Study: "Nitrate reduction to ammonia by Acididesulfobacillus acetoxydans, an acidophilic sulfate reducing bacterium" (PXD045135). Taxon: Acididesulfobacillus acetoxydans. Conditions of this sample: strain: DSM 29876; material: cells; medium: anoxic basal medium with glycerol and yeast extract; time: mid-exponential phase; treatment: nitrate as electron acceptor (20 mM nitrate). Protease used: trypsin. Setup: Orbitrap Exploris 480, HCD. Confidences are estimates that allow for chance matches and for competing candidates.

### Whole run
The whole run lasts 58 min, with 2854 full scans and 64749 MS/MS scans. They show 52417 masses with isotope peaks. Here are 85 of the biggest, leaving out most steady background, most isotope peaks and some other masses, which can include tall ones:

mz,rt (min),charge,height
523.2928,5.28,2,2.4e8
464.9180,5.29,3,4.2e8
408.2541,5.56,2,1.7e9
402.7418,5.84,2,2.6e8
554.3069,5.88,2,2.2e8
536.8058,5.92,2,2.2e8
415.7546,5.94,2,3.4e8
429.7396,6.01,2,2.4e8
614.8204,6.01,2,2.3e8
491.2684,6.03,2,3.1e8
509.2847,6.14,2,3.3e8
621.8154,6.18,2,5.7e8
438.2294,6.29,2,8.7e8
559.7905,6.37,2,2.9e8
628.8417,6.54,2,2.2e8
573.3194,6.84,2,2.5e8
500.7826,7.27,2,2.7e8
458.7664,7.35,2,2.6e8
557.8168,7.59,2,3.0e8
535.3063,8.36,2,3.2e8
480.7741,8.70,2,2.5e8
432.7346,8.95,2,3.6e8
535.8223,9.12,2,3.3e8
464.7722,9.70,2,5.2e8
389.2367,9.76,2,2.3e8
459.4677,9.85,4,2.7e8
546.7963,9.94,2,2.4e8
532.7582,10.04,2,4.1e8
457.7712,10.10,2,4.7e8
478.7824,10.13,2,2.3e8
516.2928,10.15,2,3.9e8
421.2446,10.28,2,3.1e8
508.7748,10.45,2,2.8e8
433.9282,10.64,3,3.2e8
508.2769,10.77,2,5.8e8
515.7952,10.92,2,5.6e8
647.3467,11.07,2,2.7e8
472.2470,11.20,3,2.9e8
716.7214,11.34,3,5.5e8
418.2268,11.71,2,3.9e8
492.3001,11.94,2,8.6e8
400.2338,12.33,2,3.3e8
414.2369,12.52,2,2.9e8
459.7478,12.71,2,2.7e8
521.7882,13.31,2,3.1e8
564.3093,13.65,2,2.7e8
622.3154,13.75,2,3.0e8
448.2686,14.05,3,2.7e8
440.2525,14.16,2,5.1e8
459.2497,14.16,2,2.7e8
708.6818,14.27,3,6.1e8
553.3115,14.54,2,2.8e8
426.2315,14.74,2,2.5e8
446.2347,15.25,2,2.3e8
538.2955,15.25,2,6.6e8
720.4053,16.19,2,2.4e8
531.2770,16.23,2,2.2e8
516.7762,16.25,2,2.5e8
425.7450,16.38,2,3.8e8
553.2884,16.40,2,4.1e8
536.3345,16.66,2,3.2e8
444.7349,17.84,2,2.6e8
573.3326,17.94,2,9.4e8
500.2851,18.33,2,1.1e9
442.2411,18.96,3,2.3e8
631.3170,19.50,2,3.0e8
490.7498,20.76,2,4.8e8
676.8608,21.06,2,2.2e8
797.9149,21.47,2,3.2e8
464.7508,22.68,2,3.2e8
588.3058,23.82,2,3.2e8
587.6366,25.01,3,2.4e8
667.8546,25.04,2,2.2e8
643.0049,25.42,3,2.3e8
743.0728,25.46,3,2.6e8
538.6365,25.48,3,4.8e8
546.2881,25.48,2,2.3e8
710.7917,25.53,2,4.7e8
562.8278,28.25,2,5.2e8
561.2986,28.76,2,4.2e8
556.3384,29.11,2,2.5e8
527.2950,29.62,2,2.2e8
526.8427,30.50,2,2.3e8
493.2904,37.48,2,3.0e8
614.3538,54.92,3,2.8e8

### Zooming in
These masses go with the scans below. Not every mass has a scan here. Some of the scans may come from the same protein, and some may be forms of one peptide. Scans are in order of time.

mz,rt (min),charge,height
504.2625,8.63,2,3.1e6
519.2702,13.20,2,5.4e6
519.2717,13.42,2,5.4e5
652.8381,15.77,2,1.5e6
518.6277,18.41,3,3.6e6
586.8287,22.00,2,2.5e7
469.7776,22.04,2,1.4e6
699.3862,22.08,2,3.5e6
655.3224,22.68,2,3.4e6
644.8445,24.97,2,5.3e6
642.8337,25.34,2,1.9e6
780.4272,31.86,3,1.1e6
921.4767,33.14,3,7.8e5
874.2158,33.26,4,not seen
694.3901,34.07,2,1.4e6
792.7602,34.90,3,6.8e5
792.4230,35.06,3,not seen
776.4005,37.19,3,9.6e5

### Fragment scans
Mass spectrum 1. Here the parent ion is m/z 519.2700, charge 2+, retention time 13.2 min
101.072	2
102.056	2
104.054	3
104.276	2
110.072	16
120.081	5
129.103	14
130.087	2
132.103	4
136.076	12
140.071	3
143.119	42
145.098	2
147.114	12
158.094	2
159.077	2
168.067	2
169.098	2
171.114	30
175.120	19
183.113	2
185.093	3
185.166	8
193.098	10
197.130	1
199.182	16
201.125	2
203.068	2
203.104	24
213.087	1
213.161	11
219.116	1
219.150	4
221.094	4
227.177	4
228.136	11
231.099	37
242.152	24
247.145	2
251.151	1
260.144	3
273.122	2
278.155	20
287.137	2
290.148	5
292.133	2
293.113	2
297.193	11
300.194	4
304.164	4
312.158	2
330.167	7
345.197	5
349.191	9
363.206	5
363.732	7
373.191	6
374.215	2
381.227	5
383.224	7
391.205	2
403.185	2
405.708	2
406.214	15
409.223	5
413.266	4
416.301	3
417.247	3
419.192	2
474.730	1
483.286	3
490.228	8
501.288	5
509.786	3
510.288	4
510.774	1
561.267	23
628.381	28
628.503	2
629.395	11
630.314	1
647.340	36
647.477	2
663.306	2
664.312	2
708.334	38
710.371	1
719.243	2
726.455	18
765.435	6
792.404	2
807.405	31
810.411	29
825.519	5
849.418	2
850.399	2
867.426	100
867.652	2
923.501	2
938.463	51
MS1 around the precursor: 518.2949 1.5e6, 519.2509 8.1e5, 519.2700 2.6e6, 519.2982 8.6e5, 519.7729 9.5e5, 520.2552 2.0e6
Peptide matches:
* VAGYETIER (confidence 0.99)
From: CRISPR-associated protein, Cmr3 (DEACI_0432, A0A8S0Y4A1)
Identified fragments: y1 at 175.120 | y2 at 304.164 | y3 at 417.247 | y5 at 647.340 | y6 at 810.411 | y6++ at 405.708 | y7 at 867.426 | y8 at 938.463 | b2 at 171.114 | b3 at 228.136 | y1-NH3 at 158.094 | y2-NH3 at 287.137 | y5-NH3 at 630.314 | y7-H2O at 849.418 | y7-NH3 at 850.399 | b4-H2O at 373.191 | a2 at 143.119 | internal AGY at 292.133 | immonium E at 102.056 | immonium Y at 136.076
Another precursor seems to contribute: TEVFAAEDR, 2+, precursor 519.25. Ions: b2 at 231.099 | y2 at 290.148 | b3 at 330.167 | y3 at 419.192 | y4 at 490.228 | y5 at 561.267 | y6 at 708.334 | y7 at 807.405

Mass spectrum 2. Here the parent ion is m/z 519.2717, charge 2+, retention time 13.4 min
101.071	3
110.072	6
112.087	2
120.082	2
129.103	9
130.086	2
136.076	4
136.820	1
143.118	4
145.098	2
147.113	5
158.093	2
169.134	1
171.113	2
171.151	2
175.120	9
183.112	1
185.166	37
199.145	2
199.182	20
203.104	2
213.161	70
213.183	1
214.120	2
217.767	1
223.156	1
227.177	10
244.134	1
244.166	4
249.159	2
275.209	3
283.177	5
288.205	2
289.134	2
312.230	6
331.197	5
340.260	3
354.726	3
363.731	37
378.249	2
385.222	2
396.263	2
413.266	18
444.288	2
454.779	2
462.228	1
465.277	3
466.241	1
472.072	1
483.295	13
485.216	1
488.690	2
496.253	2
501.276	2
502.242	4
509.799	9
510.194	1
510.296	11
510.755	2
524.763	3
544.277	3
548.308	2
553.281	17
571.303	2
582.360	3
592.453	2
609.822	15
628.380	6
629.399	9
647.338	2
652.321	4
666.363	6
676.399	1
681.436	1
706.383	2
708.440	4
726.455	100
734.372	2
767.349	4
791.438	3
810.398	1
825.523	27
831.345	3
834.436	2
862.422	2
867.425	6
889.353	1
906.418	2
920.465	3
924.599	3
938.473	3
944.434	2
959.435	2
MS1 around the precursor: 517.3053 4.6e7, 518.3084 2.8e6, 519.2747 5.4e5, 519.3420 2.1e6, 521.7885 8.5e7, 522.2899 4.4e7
The same precursor as scan 1 and at about the same time. The peaks in common include that scan's b2, y1, y5, y6, y7 and y8.
Peptide matches:
* VAGYETIER (confidence 0.90)
From: CRISPR-associated protein, Cmr3 (DEACI_0432, A0A8S0Y4A1)
Identified fragments: y1 at 175.120 | y5 at 647.338 | y6 at 810.398 | y7 at 867.425 | y8 at 938.473 | b2 at 171.113 | b7 at 734.372 | y1-NH3 at 158.093 | y4-NH3 at 501.276 | y8-H2O at 920.465 | a2 at 143.118 | a7 at 706.383 | precursor-NH3++ at 510.755 | immonium R-NH3 at 112.087 | immonium Y at 136.076
Another precursor seems to contribute: LVVPGKLSPK, 2+, precursor 519.34. Ions: y1 at 147.113 | b2 at 213.161 | y2 at 244.166 | b3 at 312.230 | y3 at 331.197 | y6 at 629.399 | y7 at 726.455 | y8 at 825.523

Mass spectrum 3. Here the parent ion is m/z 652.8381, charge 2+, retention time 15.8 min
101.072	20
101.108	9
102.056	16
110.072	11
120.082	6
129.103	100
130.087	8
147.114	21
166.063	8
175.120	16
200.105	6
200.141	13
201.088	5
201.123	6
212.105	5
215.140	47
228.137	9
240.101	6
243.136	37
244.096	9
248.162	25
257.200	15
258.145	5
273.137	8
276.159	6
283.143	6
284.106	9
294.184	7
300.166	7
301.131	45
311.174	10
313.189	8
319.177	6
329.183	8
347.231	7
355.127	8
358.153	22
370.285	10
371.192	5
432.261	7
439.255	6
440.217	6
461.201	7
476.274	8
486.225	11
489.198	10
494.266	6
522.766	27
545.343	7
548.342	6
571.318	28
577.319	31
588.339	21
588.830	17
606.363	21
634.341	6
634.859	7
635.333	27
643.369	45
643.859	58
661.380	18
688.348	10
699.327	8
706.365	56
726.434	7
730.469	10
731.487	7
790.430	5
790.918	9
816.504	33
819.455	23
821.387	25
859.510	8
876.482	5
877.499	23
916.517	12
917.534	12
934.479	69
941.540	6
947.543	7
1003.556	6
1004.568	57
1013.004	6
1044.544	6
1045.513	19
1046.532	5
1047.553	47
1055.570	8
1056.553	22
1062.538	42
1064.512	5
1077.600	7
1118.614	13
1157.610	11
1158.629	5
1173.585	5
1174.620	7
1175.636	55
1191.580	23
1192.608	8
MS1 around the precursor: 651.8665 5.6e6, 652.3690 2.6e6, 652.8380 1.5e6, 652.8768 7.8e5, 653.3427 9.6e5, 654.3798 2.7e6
Peptide matches:
* IEQDIETEVTK (confidence 0.99)
From: Bacterial extracellular solute-binding protein (DEACI_0042, A0A8S0WR61)
Identified fragments: y1 at 147.114 | y2 at 248.162 | y3 at 347.231 | y4 at 476.274 | y5 at 577.319 | y6 at 706.365 | y7 at 819.455 | y8 at 934.479 | y9 at 1062.538 | y10 at 1191.580 | b2 at 243.136 | b3 at 371.192 | b4 at 486.225 | y1-H2O at 129.103 | y1-NH3 at 130.087 | y9-NH3 at 1045.513 | y9-H2O++ at 522.766 | a2 at 215.140 | immonium Q at 101.072 | immonium K at 101.108 | immonium E at 102.056
Another precursor seems to contribute: YHGMPLPSKFK, 2+, precursor 652.85. Ions: y2 at 294.184 | b2 at 301.131 | b3 at 358.153 | b4 at 489.198 | y5 at 606.363 | y7 at 816.504 | y8 at 947.543 | y9 at 1004.568

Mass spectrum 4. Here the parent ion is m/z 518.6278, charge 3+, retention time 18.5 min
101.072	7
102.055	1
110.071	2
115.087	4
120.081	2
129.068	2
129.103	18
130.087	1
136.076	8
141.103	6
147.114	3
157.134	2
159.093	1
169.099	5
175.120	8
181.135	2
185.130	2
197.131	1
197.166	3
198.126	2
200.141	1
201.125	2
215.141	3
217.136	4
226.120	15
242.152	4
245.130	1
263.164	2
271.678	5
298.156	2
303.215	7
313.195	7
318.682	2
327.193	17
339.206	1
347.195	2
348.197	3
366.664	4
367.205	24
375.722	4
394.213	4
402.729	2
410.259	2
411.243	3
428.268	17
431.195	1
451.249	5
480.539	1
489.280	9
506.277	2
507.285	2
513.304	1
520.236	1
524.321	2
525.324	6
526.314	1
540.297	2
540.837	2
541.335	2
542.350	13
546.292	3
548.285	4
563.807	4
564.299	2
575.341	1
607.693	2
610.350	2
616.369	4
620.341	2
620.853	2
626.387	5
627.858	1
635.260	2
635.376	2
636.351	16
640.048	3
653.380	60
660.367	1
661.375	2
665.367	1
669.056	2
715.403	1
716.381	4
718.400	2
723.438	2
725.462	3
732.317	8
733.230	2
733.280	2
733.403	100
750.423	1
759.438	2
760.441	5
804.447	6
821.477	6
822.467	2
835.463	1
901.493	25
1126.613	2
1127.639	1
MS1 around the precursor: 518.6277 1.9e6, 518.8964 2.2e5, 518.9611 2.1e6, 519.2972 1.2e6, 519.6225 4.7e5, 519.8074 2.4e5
Peptide matches:
* KWLPQPAPFGEKR (confidence 0.99)
From: CRISPR-associated protein, Cmr3 (DEACI_0432, A0A8S0Y4A1)
Identified fragments: y1 at 175.120 | y2 at 303.215 | y4 at 489.280 | y5 at 636.351 | y5++ at 318.682 | y6 at 733.403 | y6++ at 367.205 | y7 at 804.447 | y7++ at 402.729 | y8 at 901.493 | y8++ at 451.249 | y10 at 1126.613 | y10++ at 563.807 | y11++ at 620.341 | b3 at 428.268 | b4 at 525.324 | b4++ at 263.164 | b5 at 653.380 | b5++ at 327.193 | b6 at 750.423 | b6++ at 375.722 | b7 at 821.477 | b7++ at 411.243 | y6-NH3 at 716.381 | y7-NH3++ at 394.213 | y9-H2O++ at 506.277 | b2-NH3 at 298.156 | b3-H2O at 410.259 | b5-H2O at 635.376 | internal PA-CO at 141.103 | internal PA at 169.099 | internal PQ-CO at 198.126 | internal PF-CO at 217.136 | internal PQ at 226.120 | internal PF at 245.130 | internal LPQ at 339.206 | internal PFGE at 431.195 | immonium Q at 101.072 | immonium E at 102.055 | immonium F at 120.081 | immonium W at 159.093
Another precursor seems to contribute: KAEAIIVVPDEESR, 3+, precursor 519.29. Ions: b2 at 200.141 | b5 at 513.304 | y4 at 520.236 | b6 at 626.387 | b7 at 725.462 | y6 at 732.317

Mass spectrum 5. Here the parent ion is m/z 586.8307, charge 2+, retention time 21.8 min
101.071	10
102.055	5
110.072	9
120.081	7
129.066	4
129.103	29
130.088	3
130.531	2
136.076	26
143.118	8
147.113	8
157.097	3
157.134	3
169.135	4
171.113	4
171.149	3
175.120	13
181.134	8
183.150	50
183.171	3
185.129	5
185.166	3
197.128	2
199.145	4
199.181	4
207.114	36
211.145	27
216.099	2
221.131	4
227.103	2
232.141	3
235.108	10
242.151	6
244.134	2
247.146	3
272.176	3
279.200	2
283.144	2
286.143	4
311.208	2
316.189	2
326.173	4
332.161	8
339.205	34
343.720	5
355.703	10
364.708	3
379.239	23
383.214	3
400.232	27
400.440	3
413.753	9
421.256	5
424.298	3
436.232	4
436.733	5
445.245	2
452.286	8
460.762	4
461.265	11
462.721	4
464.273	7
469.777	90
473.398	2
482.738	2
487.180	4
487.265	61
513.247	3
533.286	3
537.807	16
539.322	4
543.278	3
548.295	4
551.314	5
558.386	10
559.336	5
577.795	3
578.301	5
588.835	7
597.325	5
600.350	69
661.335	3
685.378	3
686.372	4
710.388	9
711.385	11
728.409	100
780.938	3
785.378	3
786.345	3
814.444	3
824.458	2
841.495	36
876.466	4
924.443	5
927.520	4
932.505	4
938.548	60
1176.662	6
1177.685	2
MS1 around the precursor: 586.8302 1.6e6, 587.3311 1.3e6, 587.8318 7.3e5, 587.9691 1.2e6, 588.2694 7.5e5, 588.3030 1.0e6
Peptide matches:
* AYPLQLSPAGR (confidence 0.99)
From: CRISPR-associated protein, Cmr3 (DEACI_0432, A0A8S0Y4A1)
Identified fragments: y1 at 175.120 | y2 at 232.141 | y4 at 400.232 | y5 at 487.265 | y5++ at 244.134 | y6 at 600.350 | y7 at 728.409 | y7++ at 364.708 | y8 at 841.495 | y9 at 938.548 | y9++ at 469.777 | y10++ at 551.314 | b2 at 235.108 | b3 at 332.161 | b4 at 445.245 | y7-NH3 at 711.385 | y7-H2O++ at 355.703 | y8-NH3 at 824.458 | y9-NH3++ at 461.265 | a2 at 207.114 | internal AG at 129.066 | internal PL-CO at 183.150 | internal PL at 211.145 | internal LQ at 242.151 | internal PLQ at 339.205 | internal PLQL at 452.286 | internal PLQLS at 539.322 | immonium Q at 101.071 | immonium Y at 136.076

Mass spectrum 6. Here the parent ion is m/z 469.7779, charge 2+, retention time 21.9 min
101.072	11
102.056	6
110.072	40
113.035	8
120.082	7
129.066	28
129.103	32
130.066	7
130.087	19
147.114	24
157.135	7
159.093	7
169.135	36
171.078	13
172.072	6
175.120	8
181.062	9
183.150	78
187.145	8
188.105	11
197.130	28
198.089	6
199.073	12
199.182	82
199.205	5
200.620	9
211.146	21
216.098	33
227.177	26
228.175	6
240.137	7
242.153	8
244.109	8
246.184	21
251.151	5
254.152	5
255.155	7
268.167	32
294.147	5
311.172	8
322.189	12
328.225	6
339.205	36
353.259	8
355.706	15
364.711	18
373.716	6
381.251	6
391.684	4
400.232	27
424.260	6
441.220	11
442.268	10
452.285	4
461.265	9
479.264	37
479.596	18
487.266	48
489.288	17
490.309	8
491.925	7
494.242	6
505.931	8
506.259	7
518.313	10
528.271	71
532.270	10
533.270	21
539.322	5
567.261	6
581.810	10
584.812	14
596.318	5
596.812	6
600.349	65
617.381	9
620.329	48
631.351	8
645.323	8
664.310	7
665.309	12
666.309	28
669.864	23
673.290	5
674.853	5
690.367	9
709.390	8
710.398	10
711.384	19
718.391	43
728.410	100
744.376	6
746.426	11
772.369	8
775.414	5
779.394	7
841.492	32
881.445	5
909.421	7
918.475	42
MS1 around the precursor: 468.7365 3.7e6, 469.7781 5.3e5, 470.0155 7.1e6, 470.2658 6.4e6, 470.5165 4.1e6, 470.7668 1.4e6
Compared with scan 5, the neutral mass is about 234.11 Da lighter. Shared peaks include scan 5's y1, y4, y5, y6, y7, y7++ and y8. Shifted by that mass: scan 5's b4 to 211.146 (b2 here).
Peptide matches:
* PLQLSPAGR (confidence 0.99)
From: CRISPR-associated protein, Cmr3 (DEACI_0432, A0A8S0Y4A1)
Identified fragments: y1 at 175.120 | y4 at 400.232 | y4++ at 200.620 | y5 at 487.266 | y6 at 600.349 | y7 at 728.410 | y7++ at 364.711 | y8 at 841.492 | b2 at 211.146 | b3 at 339.205 | b5 at 539.322 | y7-H2O at 710.398 | y7-NH3 at 711.384 | y7-H2O++ at 355.706 | b8-H2O at 746.426 | a2 at 183.150 | precursor-NH3++ at 461.265 | internal LQLS at 442.268 | immonium Q at 101.072

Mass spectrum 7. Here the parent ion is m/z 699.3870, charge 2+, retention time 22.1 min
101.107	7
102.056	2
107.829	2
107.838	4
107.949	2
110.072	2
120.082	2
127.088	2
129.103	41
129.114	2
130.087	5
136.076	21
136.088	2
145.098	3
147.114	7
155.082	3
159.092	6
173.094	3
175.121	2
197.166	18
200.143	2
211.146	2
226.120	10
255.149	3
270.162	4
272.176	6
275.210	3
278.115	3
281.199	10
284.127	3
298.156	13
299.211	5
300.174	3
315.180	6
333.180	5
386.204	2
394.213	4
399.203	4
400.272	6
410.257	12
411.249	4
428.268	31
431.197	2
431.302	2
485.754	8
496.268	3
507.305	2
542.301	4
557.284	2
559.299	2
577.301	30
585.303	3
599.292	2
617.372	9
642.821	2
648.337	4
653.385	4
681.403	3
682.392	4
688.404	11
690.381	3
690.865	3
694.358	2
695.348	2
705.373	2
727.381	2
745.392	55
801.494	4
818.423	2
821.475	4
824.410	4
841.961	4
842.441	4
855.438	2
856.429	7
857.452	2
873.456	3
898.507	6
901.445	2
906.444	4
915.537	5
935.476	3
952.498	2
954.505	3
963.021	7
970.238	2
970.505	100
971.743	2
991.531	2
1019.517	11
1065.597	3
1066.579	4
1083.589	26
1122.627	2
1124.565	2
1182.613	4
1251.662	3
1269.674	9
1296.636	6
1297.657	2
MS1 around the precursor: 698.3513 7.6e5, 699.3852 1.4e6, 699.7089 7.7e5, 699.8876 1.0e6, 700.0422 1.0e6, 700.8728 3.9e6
Against scan 4, the neutral mass is about 156.10 Da lighter. Recurring here: scan 4's b3, b5 and b7. Shifted by that mass: that scan's y2 to 147.114 (y1 here), y4 to 333.180 (y3 here), y6 to 577.301 (y5 here), y7 to 648.337 (y6 here), y8 to 745.392 (y7 here).
Peptide matches:
* KWLPQPAPFGEK (confidence 0.99)
From: CRISPR-associated protein, Cmr3 (DEACI_0432, A0A8S0Y4A1)
Identified fragments: y1 at 147.114 | y3 at 333.180 | y5 at 577.301 | y6 at 648.337 | y7 at 745.392 | y8 at 873.456 | y9 at 970.505 | y9++ at 485.754 | y10 at 1083.589 | y10++ at 542.301 | y11 at 1269.674 | b2 at 315.180 | b3 at 428.268 | b5 at 653.385 | b7 at 821.475 | b9 at 1065.597 | b10 at 1122.627 | b11 at 1251.662 | y1-H2O at 129.103 | y1-NH3 at 130.087 | y5-H2O at 559.299 | y7-H2O at 727.381 | y8-H2O at 855.438 | y8-NH3 at 856.429 | y9-H2O at 952.498 | y10-NH3 at 1066.579 | b2-NH3 at 298.156 | b3-H2O at 410.257 | b3-NH3 at 411.249 | b4-H2O at 507.305 | a1 at 101.107 | a3 at 400.272 | precursor-H2O++ at 690.381 | precursor-NH3++ at 690.865 | internal LP at 211.146 | internal PQ at 226.120 | internal WL-CO at 272.176 | internal WL at 300.174 | internal PQPA at 394.213 | internal PFGE at 431.197 | immonium E at 102.056 | immonium F at 120.082 | immonium W at 159.092

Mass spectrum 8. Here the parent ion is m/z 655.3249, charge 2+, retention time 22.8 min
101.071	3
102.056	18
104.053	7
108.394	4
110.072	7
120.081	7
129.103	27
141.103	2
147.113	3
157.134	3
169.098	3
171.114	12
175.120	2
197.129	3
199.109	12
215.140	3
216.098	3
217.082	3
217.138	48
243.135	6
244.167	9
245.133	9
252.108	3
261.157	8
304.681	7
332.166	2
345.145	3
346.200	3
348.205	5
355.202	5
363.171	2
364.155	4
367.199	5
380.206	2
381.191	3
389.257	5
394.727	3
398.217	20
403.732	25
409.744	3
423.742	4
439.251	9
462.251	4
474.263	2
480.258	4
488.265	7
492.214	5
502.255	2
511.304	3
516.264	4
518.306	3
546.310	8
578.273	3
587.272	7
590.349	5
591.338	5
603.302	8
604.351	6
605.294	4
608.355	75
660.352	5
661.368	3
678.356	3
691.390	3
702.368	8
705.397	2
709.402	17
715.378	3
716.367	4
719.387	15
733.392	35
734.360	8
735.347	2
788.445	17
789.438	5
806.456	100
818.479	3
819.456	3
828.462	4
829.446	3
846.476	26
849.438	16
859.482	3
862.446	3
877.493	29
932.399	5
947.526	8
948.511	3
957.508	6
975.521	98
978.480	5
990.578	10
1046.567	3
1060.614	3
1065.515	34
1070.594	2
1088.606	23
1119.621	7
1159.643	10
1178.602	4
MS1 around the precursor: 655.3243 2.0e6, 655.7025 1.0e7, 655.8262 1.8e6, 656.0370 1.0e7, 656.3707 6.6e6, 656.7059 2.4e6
Peptide matches:
* MISEFVTEEPK (confidence 0.99)
From: CRISPR-associated protein, Cmr3 (DEACI_0432, A0A8S0Y4A1)
Identified fragments: y1 at 147.113 | y2 at 244.167 | y4 at 502.255 | y5 at 603.302 | y6 at 702.368 | y7 at 849.438 | y8 at 978.480 | y9 at 1065.515 | y10 at 1178.602 | b2 at 245.133 | b3 at 332.166 | y1-H2O at 129.103 | y3-H2O at 355.202 | a2 at 217.138 | immonium E at 102.056 | immonium M at 104.053 | immonium F at 120.081
Another precursor seems to contribute: KIFSQELEIAPTPLHNK, 3+, precursor 655.70. Ions: y2 at 261.157 | b3 at 389.257 | y3 at 398.217 | y4 at 511.304 | b5 at 604.351 | y5 at 608.355 | y6 at 709.402 | b6 at 733.392 | y7 at 806.456 | b7 at 846.476 | y8 at 877.493 | b8 at 975.521 | y9 at 990.578 | b9 at 1088.606 | y10 at 1119.621 | b10 at 1159.643

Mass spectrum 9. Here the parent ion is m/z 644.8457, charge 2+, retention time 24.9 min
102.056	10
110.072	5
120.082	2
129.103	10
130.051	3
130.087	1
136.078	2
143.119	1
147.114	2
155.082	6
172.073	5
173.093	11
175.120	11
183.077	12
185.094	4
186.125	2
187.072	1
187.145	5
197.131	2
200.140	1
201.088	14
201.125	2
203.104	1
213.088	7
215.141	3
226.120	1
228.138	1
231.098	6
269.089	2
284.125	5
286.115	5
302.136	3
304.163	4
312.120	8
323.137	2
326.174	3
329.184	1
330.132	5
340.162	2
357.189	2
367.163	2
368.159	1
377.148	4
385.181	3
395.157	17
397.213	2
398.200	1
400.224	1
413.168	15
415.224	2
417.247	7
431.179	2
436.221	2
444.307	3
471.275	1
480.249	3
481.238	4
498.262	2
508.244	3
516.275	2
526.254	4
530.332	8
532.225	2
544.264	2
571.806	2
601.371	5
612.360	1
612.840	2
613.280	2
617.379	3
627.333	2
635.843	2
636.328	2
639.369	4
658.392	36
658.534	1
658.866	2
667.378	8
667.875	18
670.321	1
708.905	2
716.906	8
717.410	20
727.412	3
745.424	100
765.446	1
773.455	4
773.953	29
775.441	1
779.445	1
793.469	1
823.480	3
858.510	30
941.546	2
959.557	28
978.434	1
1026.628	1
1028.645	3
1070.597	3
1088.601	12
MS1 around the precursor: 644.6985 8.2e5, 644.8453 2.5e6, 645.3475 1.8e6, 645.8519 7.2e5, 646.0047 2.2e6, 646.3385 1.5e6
Peptide matches:
* EAETLSGALLER (confidence 0.99)
From: CRISPR-associated protein, Cmr3 (DEACI_0432, A0A8S0Y4A1)
Identified fragments: y1 at 175.120 | y2 at 304.163 | y3 at 417.247 | y4 at 530.332 | y5 at 601.371 | y6 at 658.392 | y7 at 745.424 | y8 at 858.510 | y9 at 959.557 | y10 at 1088.601 | b2 at 201.088 | b3 at 330.132 | b4 at 431.179 | b5 at 544.264 | y3-NH3 at 400.224 | y7-H2O at 727.412 | y9-H2O at 941.546 | y9-H2O++ at 471.275 | y10-H2O at 1070.597 | y11-NH3++ at 571.806 | b2-H2O at 183.077 | b3-H2O at 312.120 | b4-H2O at 413.168 | b5-H2O at 526.254 | b6-H2O at 613.280 | a1 at 102.056 | a2 at 173.093 | a3 at 302.136 | precursor-H2O++ at 635.843 | precursor-NH3++ at 636.328 | internal TL-CO at 187.145 | internal TL-H2O at 197.131 | internal LS at 201.125 | internal ET-CO at 203.104 | internal ET-H2O at 213.088 | internal TL at 215.141 | internal ET at 231.098 | internal LSGA at 329.184 | internal AETL at 415.224

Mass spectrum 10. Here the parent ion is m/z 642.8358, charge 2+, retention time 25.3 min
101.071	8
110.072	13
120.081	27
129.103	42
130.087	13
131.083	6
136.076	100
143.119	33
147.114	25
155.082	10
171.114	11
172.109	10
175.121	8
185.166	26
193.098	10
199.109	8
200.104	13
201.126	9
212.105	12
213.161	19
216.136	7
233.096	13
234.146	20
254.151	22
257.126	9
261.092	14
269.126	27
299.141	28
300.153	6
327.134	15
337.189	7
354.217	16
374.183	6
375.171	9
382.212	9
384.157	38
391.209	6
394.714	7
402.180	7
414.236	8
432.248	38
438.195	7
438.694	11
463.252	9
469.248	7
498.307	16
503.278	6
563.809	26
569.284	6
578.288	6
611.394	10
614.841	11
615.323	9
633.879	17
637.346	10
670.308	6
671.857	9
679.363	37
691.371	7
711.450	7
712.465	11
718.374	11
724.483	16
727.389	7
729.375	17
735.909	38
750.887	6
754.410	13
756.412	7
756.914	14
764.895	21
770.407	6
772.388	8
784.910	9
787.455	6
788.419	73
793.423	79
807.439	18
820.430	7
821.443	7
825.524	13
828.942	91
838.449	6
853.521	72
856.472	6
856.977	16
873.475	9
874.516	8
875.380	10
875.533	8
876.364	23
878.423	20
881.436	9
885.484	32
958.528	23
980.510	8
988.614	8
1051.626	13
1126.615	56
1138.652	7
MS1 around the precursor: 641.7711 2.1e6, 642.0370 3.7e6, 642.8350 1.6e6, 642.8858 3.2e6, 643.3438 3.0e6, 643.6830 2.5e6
Peptide matches:
* YYGLPLDTNTK (confidence 0.90)
From: Bacterial extracellular solute-binding protein (DEACI_0042, A0A8S0WR61)
Identified fragments: y1 at 147.114 | y4 at 463.252 | y5 at 578.288 | y6 at 691.371 | y7 at 788.419 | y7++ at 394.714 | y9 at 958.528 | b2 at 327.134 | b3 at 384.157 | y1-H2O at 129.103 | y1-NH3 at 130.087 | y7-H2O at 770.407 | a2 at 299.141 | immonium Y at 136.076
Another precursor seems to contribute: RLIDILEPTSK, 2+, precursor 642.88. Ions: y2 at 234.146 | y4 at 432.248 | b4 at 498.307 | b5 at 611.394 | b7 at 853.521 | b9 at 1051.626 | b10 at 1138.652

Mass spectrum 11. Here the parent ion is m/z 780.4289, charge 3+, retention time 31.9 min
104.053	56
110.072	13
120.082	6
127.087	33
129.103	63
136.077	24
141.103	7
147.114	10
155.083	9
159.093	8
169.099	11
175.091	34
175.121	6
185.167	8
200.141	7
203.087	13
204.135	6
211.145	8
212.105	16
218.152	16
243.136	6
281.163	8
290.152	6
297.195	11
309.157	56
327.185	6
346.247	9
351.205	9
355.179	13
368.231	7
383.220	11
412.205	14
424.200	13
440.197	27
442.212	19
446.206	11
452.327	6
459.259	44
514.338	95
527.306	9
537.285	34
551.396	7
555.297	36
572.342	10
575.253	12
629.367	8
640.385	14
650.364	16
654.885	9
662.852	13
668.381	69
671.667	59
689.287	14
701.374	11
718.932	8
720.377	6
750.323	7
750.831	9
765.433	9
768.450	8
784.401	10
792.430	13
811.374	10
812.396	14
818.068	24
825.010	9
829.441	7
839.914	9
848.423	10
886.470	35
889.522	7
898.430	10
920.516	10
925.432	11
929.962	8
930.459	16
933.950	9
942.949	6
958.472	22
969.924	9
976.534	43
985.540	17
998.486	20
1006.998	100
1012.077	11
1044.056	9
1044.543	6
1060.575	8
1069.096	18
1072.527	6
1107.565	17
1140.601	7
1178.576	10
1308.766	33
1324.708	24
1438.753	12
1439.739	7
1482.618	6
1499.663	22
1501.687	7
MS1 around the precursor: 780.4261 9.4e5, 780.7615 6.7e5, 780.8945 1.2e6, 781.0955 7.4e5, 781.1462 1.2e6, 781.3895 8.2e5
Peptide matches:
* AMNGGMELVKPLLVGQELPSAGK (confidence 0.99)
From: Cobalamin (Vitamin B12)-binding domain protein (DEACI_1265, A0A8S0WF24)
Identified fragments: y1 at 147.114 | y2 at 204.135 | y5 at 459.259 | y6 at 572.342 | y7++ at 351.205 | y8 at 829.441 | y9 at 886.470 | y10 at 985.540 | y13 at 1308.766 | y13++ at 654.885 | y14++ at 718.932 | y16++ at 825.010 | y17++ at 889.522 | y20++ at 1012.077 | y21++ at 1069.096 | b2 at 203.087 | y1-H2O at 129.103 | y21-NH3++ at 1060.575 | a2 at 175.091 | internal KPLL at 452.327 | immonium M at 104.053

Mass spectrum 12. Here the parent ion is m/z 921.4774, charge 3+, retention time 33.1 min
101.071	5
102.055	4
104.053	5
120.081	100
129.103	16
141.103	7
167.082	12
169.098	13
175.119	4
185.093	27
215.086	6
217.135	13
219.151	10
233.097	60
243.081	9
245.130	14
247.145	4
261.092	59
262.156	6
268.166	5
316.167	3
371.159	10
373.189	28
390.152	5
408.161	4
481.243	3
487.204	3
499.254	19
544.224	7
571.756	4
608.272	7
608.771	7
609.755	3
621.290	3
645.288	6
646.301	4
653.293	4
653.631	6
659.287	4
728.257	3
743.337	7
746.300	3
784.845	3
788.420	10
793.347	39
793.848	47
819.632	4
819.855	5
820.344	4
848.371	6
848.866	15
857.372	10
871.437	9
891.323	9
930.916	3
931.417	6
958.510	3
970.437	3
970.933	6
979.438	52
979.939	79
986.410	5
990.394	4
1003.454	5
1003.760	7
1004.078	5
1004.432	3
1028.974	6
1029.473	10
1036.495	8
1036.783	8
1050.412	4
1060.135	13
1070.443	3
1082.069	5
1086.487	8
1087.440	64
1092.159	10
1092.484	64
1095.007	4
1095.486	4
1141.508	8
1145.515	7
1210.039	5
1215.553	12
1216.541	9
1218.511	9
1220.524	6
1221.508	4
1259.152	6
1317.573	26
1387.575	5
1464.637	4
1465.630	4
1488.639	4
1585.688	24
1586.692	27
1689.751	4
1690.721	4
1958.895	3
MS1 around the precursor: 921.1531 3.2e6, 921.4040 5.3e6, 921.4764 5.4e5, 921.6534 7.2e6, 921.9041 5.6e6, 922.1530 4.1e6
Peptide matches:
* VFSGPLSTNLYNGKYYGLPLDTNTK (confidence 0.60)
* something unlisted (confidence 0.40)
From: Bacterial extracellular solute-binding protein (DEACI_0042, A0A8S0WR61), if the peptide is right
Identified fragments: y7 at 788.420 | y9 at 958.510 | b2 at 247.145 | y1-H2O at 129.103 | b3-H2O at 316.167 | b4-H2O at 373.189 | a2 at 219.151 | immonium F at 120.081

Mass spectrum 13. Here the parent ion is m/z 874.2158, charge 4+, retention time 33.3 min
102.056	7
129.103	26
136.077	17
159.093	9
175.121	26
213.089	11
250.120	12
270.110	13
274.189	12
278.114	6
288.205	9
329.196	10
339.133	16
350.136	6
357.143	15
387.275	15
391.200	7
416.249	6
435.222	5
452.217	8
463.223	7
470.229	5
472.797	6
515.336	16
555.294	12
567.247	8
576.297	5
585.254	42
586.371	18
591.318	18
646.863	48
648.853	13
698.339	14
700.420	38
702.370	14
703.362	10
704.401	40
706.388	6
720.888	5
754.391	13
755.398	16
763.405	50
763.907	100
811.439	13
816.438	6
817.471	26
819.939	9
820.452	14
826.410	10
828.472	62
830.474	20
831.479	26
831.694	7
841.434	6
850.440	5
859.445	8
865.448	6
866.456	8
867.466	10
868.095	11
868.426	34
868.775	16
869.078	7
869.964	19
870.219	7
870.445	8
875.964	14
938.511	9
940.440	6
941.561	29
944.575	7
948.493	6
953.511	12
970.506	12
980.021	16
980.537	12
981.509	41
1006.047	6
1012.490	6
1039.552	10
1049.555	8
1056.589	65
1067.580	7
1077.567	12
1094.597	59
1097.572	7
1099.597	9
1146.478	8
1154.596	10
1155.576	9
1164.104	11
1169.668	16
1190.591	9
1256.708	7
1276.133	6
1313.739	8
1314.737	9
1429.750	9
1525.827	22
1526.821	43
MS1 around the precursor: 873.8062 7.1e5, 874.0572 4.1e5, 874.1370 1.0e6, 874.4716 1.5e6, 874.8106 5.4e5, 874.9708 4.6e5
Peptide matches:
* LAPDRGSGLATKETSFLVDYEGLELPNKGFIR (confidence 0.90)
From: CRISPR-associated protein, Cmr3 (DEACI_0432, A0A8S0Y4A1)
Identified fragments: y1 at 175.121 | y2 at 288.205 | y7 at 831.479 | y7++ at 416.249 | y8 at 944.575 | y8++ at 472.797 | y19++ at 1099.597 | y20++ at 1164.104 | b8 at 754.391 | b9 at 867.466 | b10 at 938.511 | b11 at 1039.552 | b13++ at 648.853 | b16++ at 816.438 | b19++ at 980.021 | b22++ at 1154.596 | y9-NH3 at 1056.589 | y10-NH3 at 1169.668 | y15-H2O++ at 866.456 | y20-NH3++ at 1155.576 | b9-NH3 at 850.440 | precursor-NH3++++ at 869.964 | internal YEG at 350.136 | internal YEGL at 463.223 | immonium E at 102.056 | immonium Y at 136.077 | precursor-NH3++++ 13C at 870.219
Another precursor seems to contribute: NYLKDAYLLPDGSLDIQNAQIVR, 3+, precursor 873.80. Ions: y2 at 274.189 | b2 at 278.114 | y3 at 387.275 | b3 at 391.200 | y4 at 515.336 | y5 at 586.371 | y6 at 700.420 | y7 at 828.472 | b7 at 868.426 | y8 at 941.561 | b8 at 981.509 | b9 at 1094.597 | y11 at 1256.708

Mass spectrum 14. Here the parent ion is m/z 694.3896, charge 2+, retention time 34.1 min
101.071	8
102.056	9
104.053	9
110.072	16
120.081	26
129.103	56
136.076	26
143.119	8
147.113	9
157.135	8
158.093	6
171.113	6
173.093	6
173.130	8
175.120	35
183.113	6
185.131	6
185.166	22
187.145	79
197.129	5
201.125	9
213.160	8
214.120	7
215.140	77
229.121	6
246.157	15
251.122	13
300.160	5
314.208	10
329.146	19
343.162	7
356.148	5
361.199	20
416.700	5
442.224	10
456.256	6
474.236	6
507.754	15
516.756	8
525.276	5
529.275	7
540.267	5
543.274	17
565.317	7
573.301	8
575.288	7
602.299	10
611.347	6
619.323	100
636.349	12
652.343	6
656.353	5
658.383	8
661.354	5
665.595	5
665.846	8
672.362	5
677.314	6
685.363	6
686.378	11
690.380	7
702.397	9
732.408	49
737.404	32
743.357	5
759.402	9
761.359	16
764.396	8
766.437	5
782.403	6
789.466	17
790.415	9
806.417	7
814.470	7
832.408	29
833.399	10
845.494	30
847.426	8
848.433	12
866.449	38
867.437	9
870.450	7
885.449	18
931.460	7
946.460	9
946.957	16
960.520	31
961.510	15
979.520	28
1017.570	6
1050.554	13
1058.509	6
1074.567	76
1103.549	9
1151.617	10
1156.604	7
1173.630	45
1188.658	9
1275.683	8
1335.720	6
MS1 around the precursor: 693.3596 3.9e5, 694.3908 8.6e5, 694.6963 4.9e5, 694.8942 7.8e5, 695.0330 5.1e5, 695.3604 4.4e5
Peptide matches:
* TIVNDIIPAFER (confidence 0.99)
From: Bacterial extracellular solute-binding protein (DEACI_0042, A0A8S0WR61)
Identified fragments: y1 at 175.120 | y5 at 619.323 | y6 at 732.408 | y7 at 845.494 | y8 at 960.520 | y9 at 1074.567 | y10 at 1173.630 | b2 at 215.140 | b3 at 314.208 | b5 at 543.274 | y1-NH3 at 158.093 | y5-NH3 at 602.299 | y9-NH3++ at 529.275 | y10-NH3 at 1156.604 | b2-H2O at 197.129 | b5-H2O at 525.276 | a2 at 187.145 | internal IV-CO at 185.166 | internal DI-CO at 201.125 | internal IV at 213.160 | internal VN at 214.120 | internal DI at 229.121 | internal VND at 329.146 | internal NDI at 343.162 | immonium E at 102.056 | immonium F at 120.081
Another precursor seems to contribute: AGNKGFDAAVTAIETANLYR, 3+, precursor 694.70. Ions: y5 at 636.349 | b8 at 761.359 | y8 at 979.520 | b12 at 1103.549 | y10 at 1151.617

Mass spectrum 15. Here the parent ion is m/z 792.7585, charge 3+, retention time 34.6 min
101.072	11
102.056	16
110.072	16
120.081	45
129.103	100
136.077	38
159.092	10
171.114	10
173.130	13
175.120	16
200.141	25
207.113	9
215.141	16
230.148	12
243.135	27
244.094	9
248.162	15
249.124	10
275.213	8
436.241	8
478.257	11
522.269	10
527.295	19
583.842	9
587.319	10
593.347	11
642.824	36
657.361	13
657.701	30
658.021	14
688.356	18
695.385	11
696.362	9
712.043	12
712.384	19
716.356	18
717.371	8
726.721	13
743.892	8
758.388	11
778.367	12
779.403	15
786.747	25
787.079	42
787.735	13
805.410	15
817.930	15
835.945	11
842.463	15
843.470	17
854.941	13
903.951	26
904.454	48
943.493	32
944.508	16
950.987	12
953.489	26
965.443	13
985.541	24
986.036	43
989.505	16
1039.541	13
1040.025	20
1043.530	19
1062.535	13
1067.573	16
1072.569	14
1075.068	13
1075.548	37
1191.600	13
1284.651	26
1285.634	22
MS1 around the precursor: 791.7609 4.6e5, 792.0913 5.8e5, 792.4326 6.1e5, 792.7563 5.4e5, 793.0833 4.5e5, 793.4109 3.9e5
Peptide matches:
* SRPSVPAFTKIEQ[Deamidated]DIETEVTK (confidence 0.30)
* SRPSVPAFTKIEQDIETEVTK via the M+1 peak (confidence 0.25)
* something unlisted (confidence 0.45)
A deamidated peptide is hard to tell from a heavier isotope of the unmodified one.
From: Bacterial extracellular solute-binding protein (DEACI_0042, A0A8S0WR61), if the peptide is right
Identified fragments (first sequence): y2 at 248.162 | y12++ at 717.371 | b5 at 527.295 | b7 at 695.385 | b8 at 842.463 | b9 at 943.493 | b12++ at 657.361 | b14++ at 779.403 | b15++ at 835.945 | b17++ at 950.987 | y1-H2O at 129.103 | y2-H2O at 230.148 | y6-H2O at 688.356 | b11-H2O++ at 583.842 | precursor-H2O+++ at 786.747 | precursor-NH3+++ at 787.079 | immonium E at 102.056 | immonium F at 120.081

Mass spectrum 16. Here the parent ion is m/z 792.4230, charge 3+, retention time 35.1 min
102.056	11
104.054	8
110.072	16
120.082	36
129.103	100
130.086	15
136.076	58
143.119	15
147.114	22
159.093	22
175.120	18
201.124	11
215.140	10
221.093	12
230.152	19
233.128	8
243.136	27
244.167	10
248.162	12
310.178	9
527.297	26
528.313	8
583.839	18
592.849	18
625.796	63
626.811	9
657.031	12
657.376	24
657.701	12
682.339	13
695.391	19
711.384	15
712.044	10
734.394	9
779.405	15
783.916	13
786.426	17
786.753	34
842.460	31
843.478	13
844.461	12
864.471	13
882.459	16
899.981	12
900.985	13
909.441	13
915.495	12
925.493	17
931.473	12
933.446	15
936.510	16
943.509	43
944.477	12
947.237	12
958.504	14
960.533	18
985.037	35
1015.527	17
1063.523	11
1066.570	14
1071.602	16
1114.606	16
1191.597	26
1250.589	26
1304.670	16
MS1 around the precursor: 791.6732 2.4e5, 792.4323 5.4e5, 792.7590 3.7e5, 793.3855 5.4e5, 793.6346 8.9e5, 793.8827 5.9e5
Against scan 3, this peptide measures about 1070.59 Da heavier. Shared peaks include scan 3's y1, y2 and y10.
Peptide matches:
* SRPSVPAFTKIEQDIETEVTK (confidence 0.99)
From: Bacterial extracellular solute-binding protein (DEACI_0042, A0A8S0WR61)
Identified fragments: y1 at 147.114 | y2 at 248.162 | y10 at 1191.597 | y11 at 1304.670 | y19++ at 1066.570 | y19+++ at 711.384 | b5 at 527.297 | b7 at 695.391 | b8 at 842.460 | b9 at 943.509 | b10 at 1071.602 | b11++ at 592.849 | b12++ at 657.376 | b16++ at 899.981 | y1-H2O at 129.103 | y1-NH3 at 130.086 | y2-H2O at 230.152 | b9-H2O at 925.493 | b11-H2O++ at 583.839 | precursor-H2O+++ at 786.426 | precursor-NH3+++ at 786.753 | immonium E at 102.056 | immonium F at 120.082

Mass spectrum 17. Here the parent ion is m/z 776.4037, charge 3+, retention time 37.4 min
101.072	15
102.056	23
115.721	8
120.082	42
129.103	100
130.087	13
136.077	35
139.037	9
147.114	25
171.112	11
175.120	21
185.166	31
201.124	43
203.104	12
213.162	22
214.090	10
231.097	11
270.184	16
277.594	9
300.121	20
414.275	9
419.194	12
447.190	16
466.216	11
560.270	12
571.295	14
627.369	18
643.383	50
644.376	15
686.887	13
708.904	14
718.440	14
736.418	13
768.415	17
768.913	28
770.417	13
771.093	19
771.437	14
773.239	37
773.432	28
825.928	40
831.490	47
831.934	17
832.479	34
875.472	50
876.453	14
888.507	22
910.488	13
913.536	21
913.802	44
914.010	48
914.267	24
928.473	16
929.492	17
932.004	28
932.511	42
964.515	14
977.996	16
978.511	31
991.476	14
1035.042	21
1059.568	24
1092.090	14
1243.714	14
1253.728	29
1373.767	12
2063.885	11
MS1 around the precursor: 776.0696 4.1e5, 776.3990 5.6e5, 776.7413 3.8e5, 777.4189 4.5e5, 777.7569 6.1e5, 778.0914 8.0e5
Peptide matches:
* ETSFLVDYEGLELPNKGFIR (confidence 0.90)
From: CRISPR-associated protein, Cmr3 (DEACI_0432, A0A8S0Y4A1)
Identified fragments: y1 at 175.120 | y7 at 831.490 | y11 at 1243.714 | y12++ at 686.887 | y13++ at 768.415 | y14++ at 825.928 | y15++ at 875.472 | y16++ at 932.004 | b2 at 231.097 | b3-H2O at 300.121 | b4-H2O at 447.190 | b5-H2O at 560.270 | a1 at 102.056 | a2 at 203.104 | immonium F at 120.082 | immonium Y at 136.077 | y13++ 13C at 768.913 | y16++ 13C at 932.511

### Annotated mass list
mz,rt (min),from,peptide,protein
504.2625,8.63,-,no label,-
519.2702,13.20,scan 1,VAGYETIER,"CRISPR-associated protein, Cmr3 (A0A8S0Y4A1)"
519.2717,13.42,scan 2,VAGYETIER,"CRISPR-associated protein, Cmr3 (A0A8S0Y4A1)"
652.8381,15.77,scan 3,IEQDIETEVTK,Bacterial extracellular solute-binding protein (A0A8S0WR61)
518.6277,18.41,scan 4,KWLPQPAPFGEKR,"CRISPR-associated protein, Cmr3 (A0A8S0Y4A1)"
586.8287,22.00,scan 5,AYPLQLSPAGR,"CRISPR-associated protein, Cmr3 (A0A8S0Y4A1)"
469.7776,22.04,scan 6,PLQLSPAGR,"CRISPR-associated protein, Cmr3 (A0A8S0Y4A1)"
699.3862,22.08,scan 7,KWLPQPAPFGEK,"CRISPR-associated protein, Cmr3 (A0A8S0Y4A1)"
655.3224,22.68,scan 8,MISEFVTEEPK,"CRISPR-associated protein, Cmr3 (A0A8S0Y4A1)"
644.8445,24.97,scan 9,EAETLSGALLER,"CRISPR-associated protein, Cmr3 (A0A8S0Y4A1)"
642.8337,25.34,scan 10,YYGLPLDTNTK,Bacterial extracellular solute-binding protein (A0A8S0WR61)
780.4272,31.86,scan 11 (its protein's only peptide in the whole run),AMNGGMELVKPLLVGQELPSAGK,Cobalamin (Vitamin B12)-binding domain protein (A0A8S0WF24) (rests on one peptide)
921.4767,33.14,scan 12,VFSGPLSTNLYNGKYYGLPLDTNTK (uncertain),"Bacterial extracellular solute-binding protein (A0A8S0WR61), if the peptide is right"
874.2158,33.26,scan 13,LAPDRGSGLATKETSFLVDYEGLELPNKGFIR,"CRISPR-associated protein, Cmr3 (A0A8S0Y4A1)"
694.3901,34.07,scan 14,TIVNDIIPAFER,Bacterial extracellular solute-binding protein (A0A8S0WR61)
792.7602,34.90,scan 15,SRPSVPAFTKIEQ[Deamidated]DIETEVTK (only a guess),"Bacterial extracellular solute-binding protein (A0A8S0WR61), if the peptide is right"
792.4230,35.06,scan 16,SRPSVPAFTKIEQDIETEVTK,Bacterial extracellular solute-binding protein (A0A8S0WR61)
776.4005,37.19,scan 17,ETSFLVDYEGLELPNKGFIR,"CRISPR-associated protein, Cmr3 (A0A8S0Y4A1)"

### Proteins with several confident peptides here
- Scans 1, 2, 4, 5, 6, 7, 8, 9, 13 and 17: 9 peptides of CRISPR-associated protein, Cmr3 (DEACI_0432, A0A8S0Y4A1). These scans cover residues 100-110, 127-138, 156-166, 191-222 and 229-250 of its 361 residues.
- Scans 3, 10, 14 and 16: 4 peptides of Bacterial extracellular solute-binding protein (DEACI_0042, A0A8S0WR61). These scans cover residues 55-66, 146-156 and 380-400 of its 425 residues. Scans 12 and 15 may belong here too.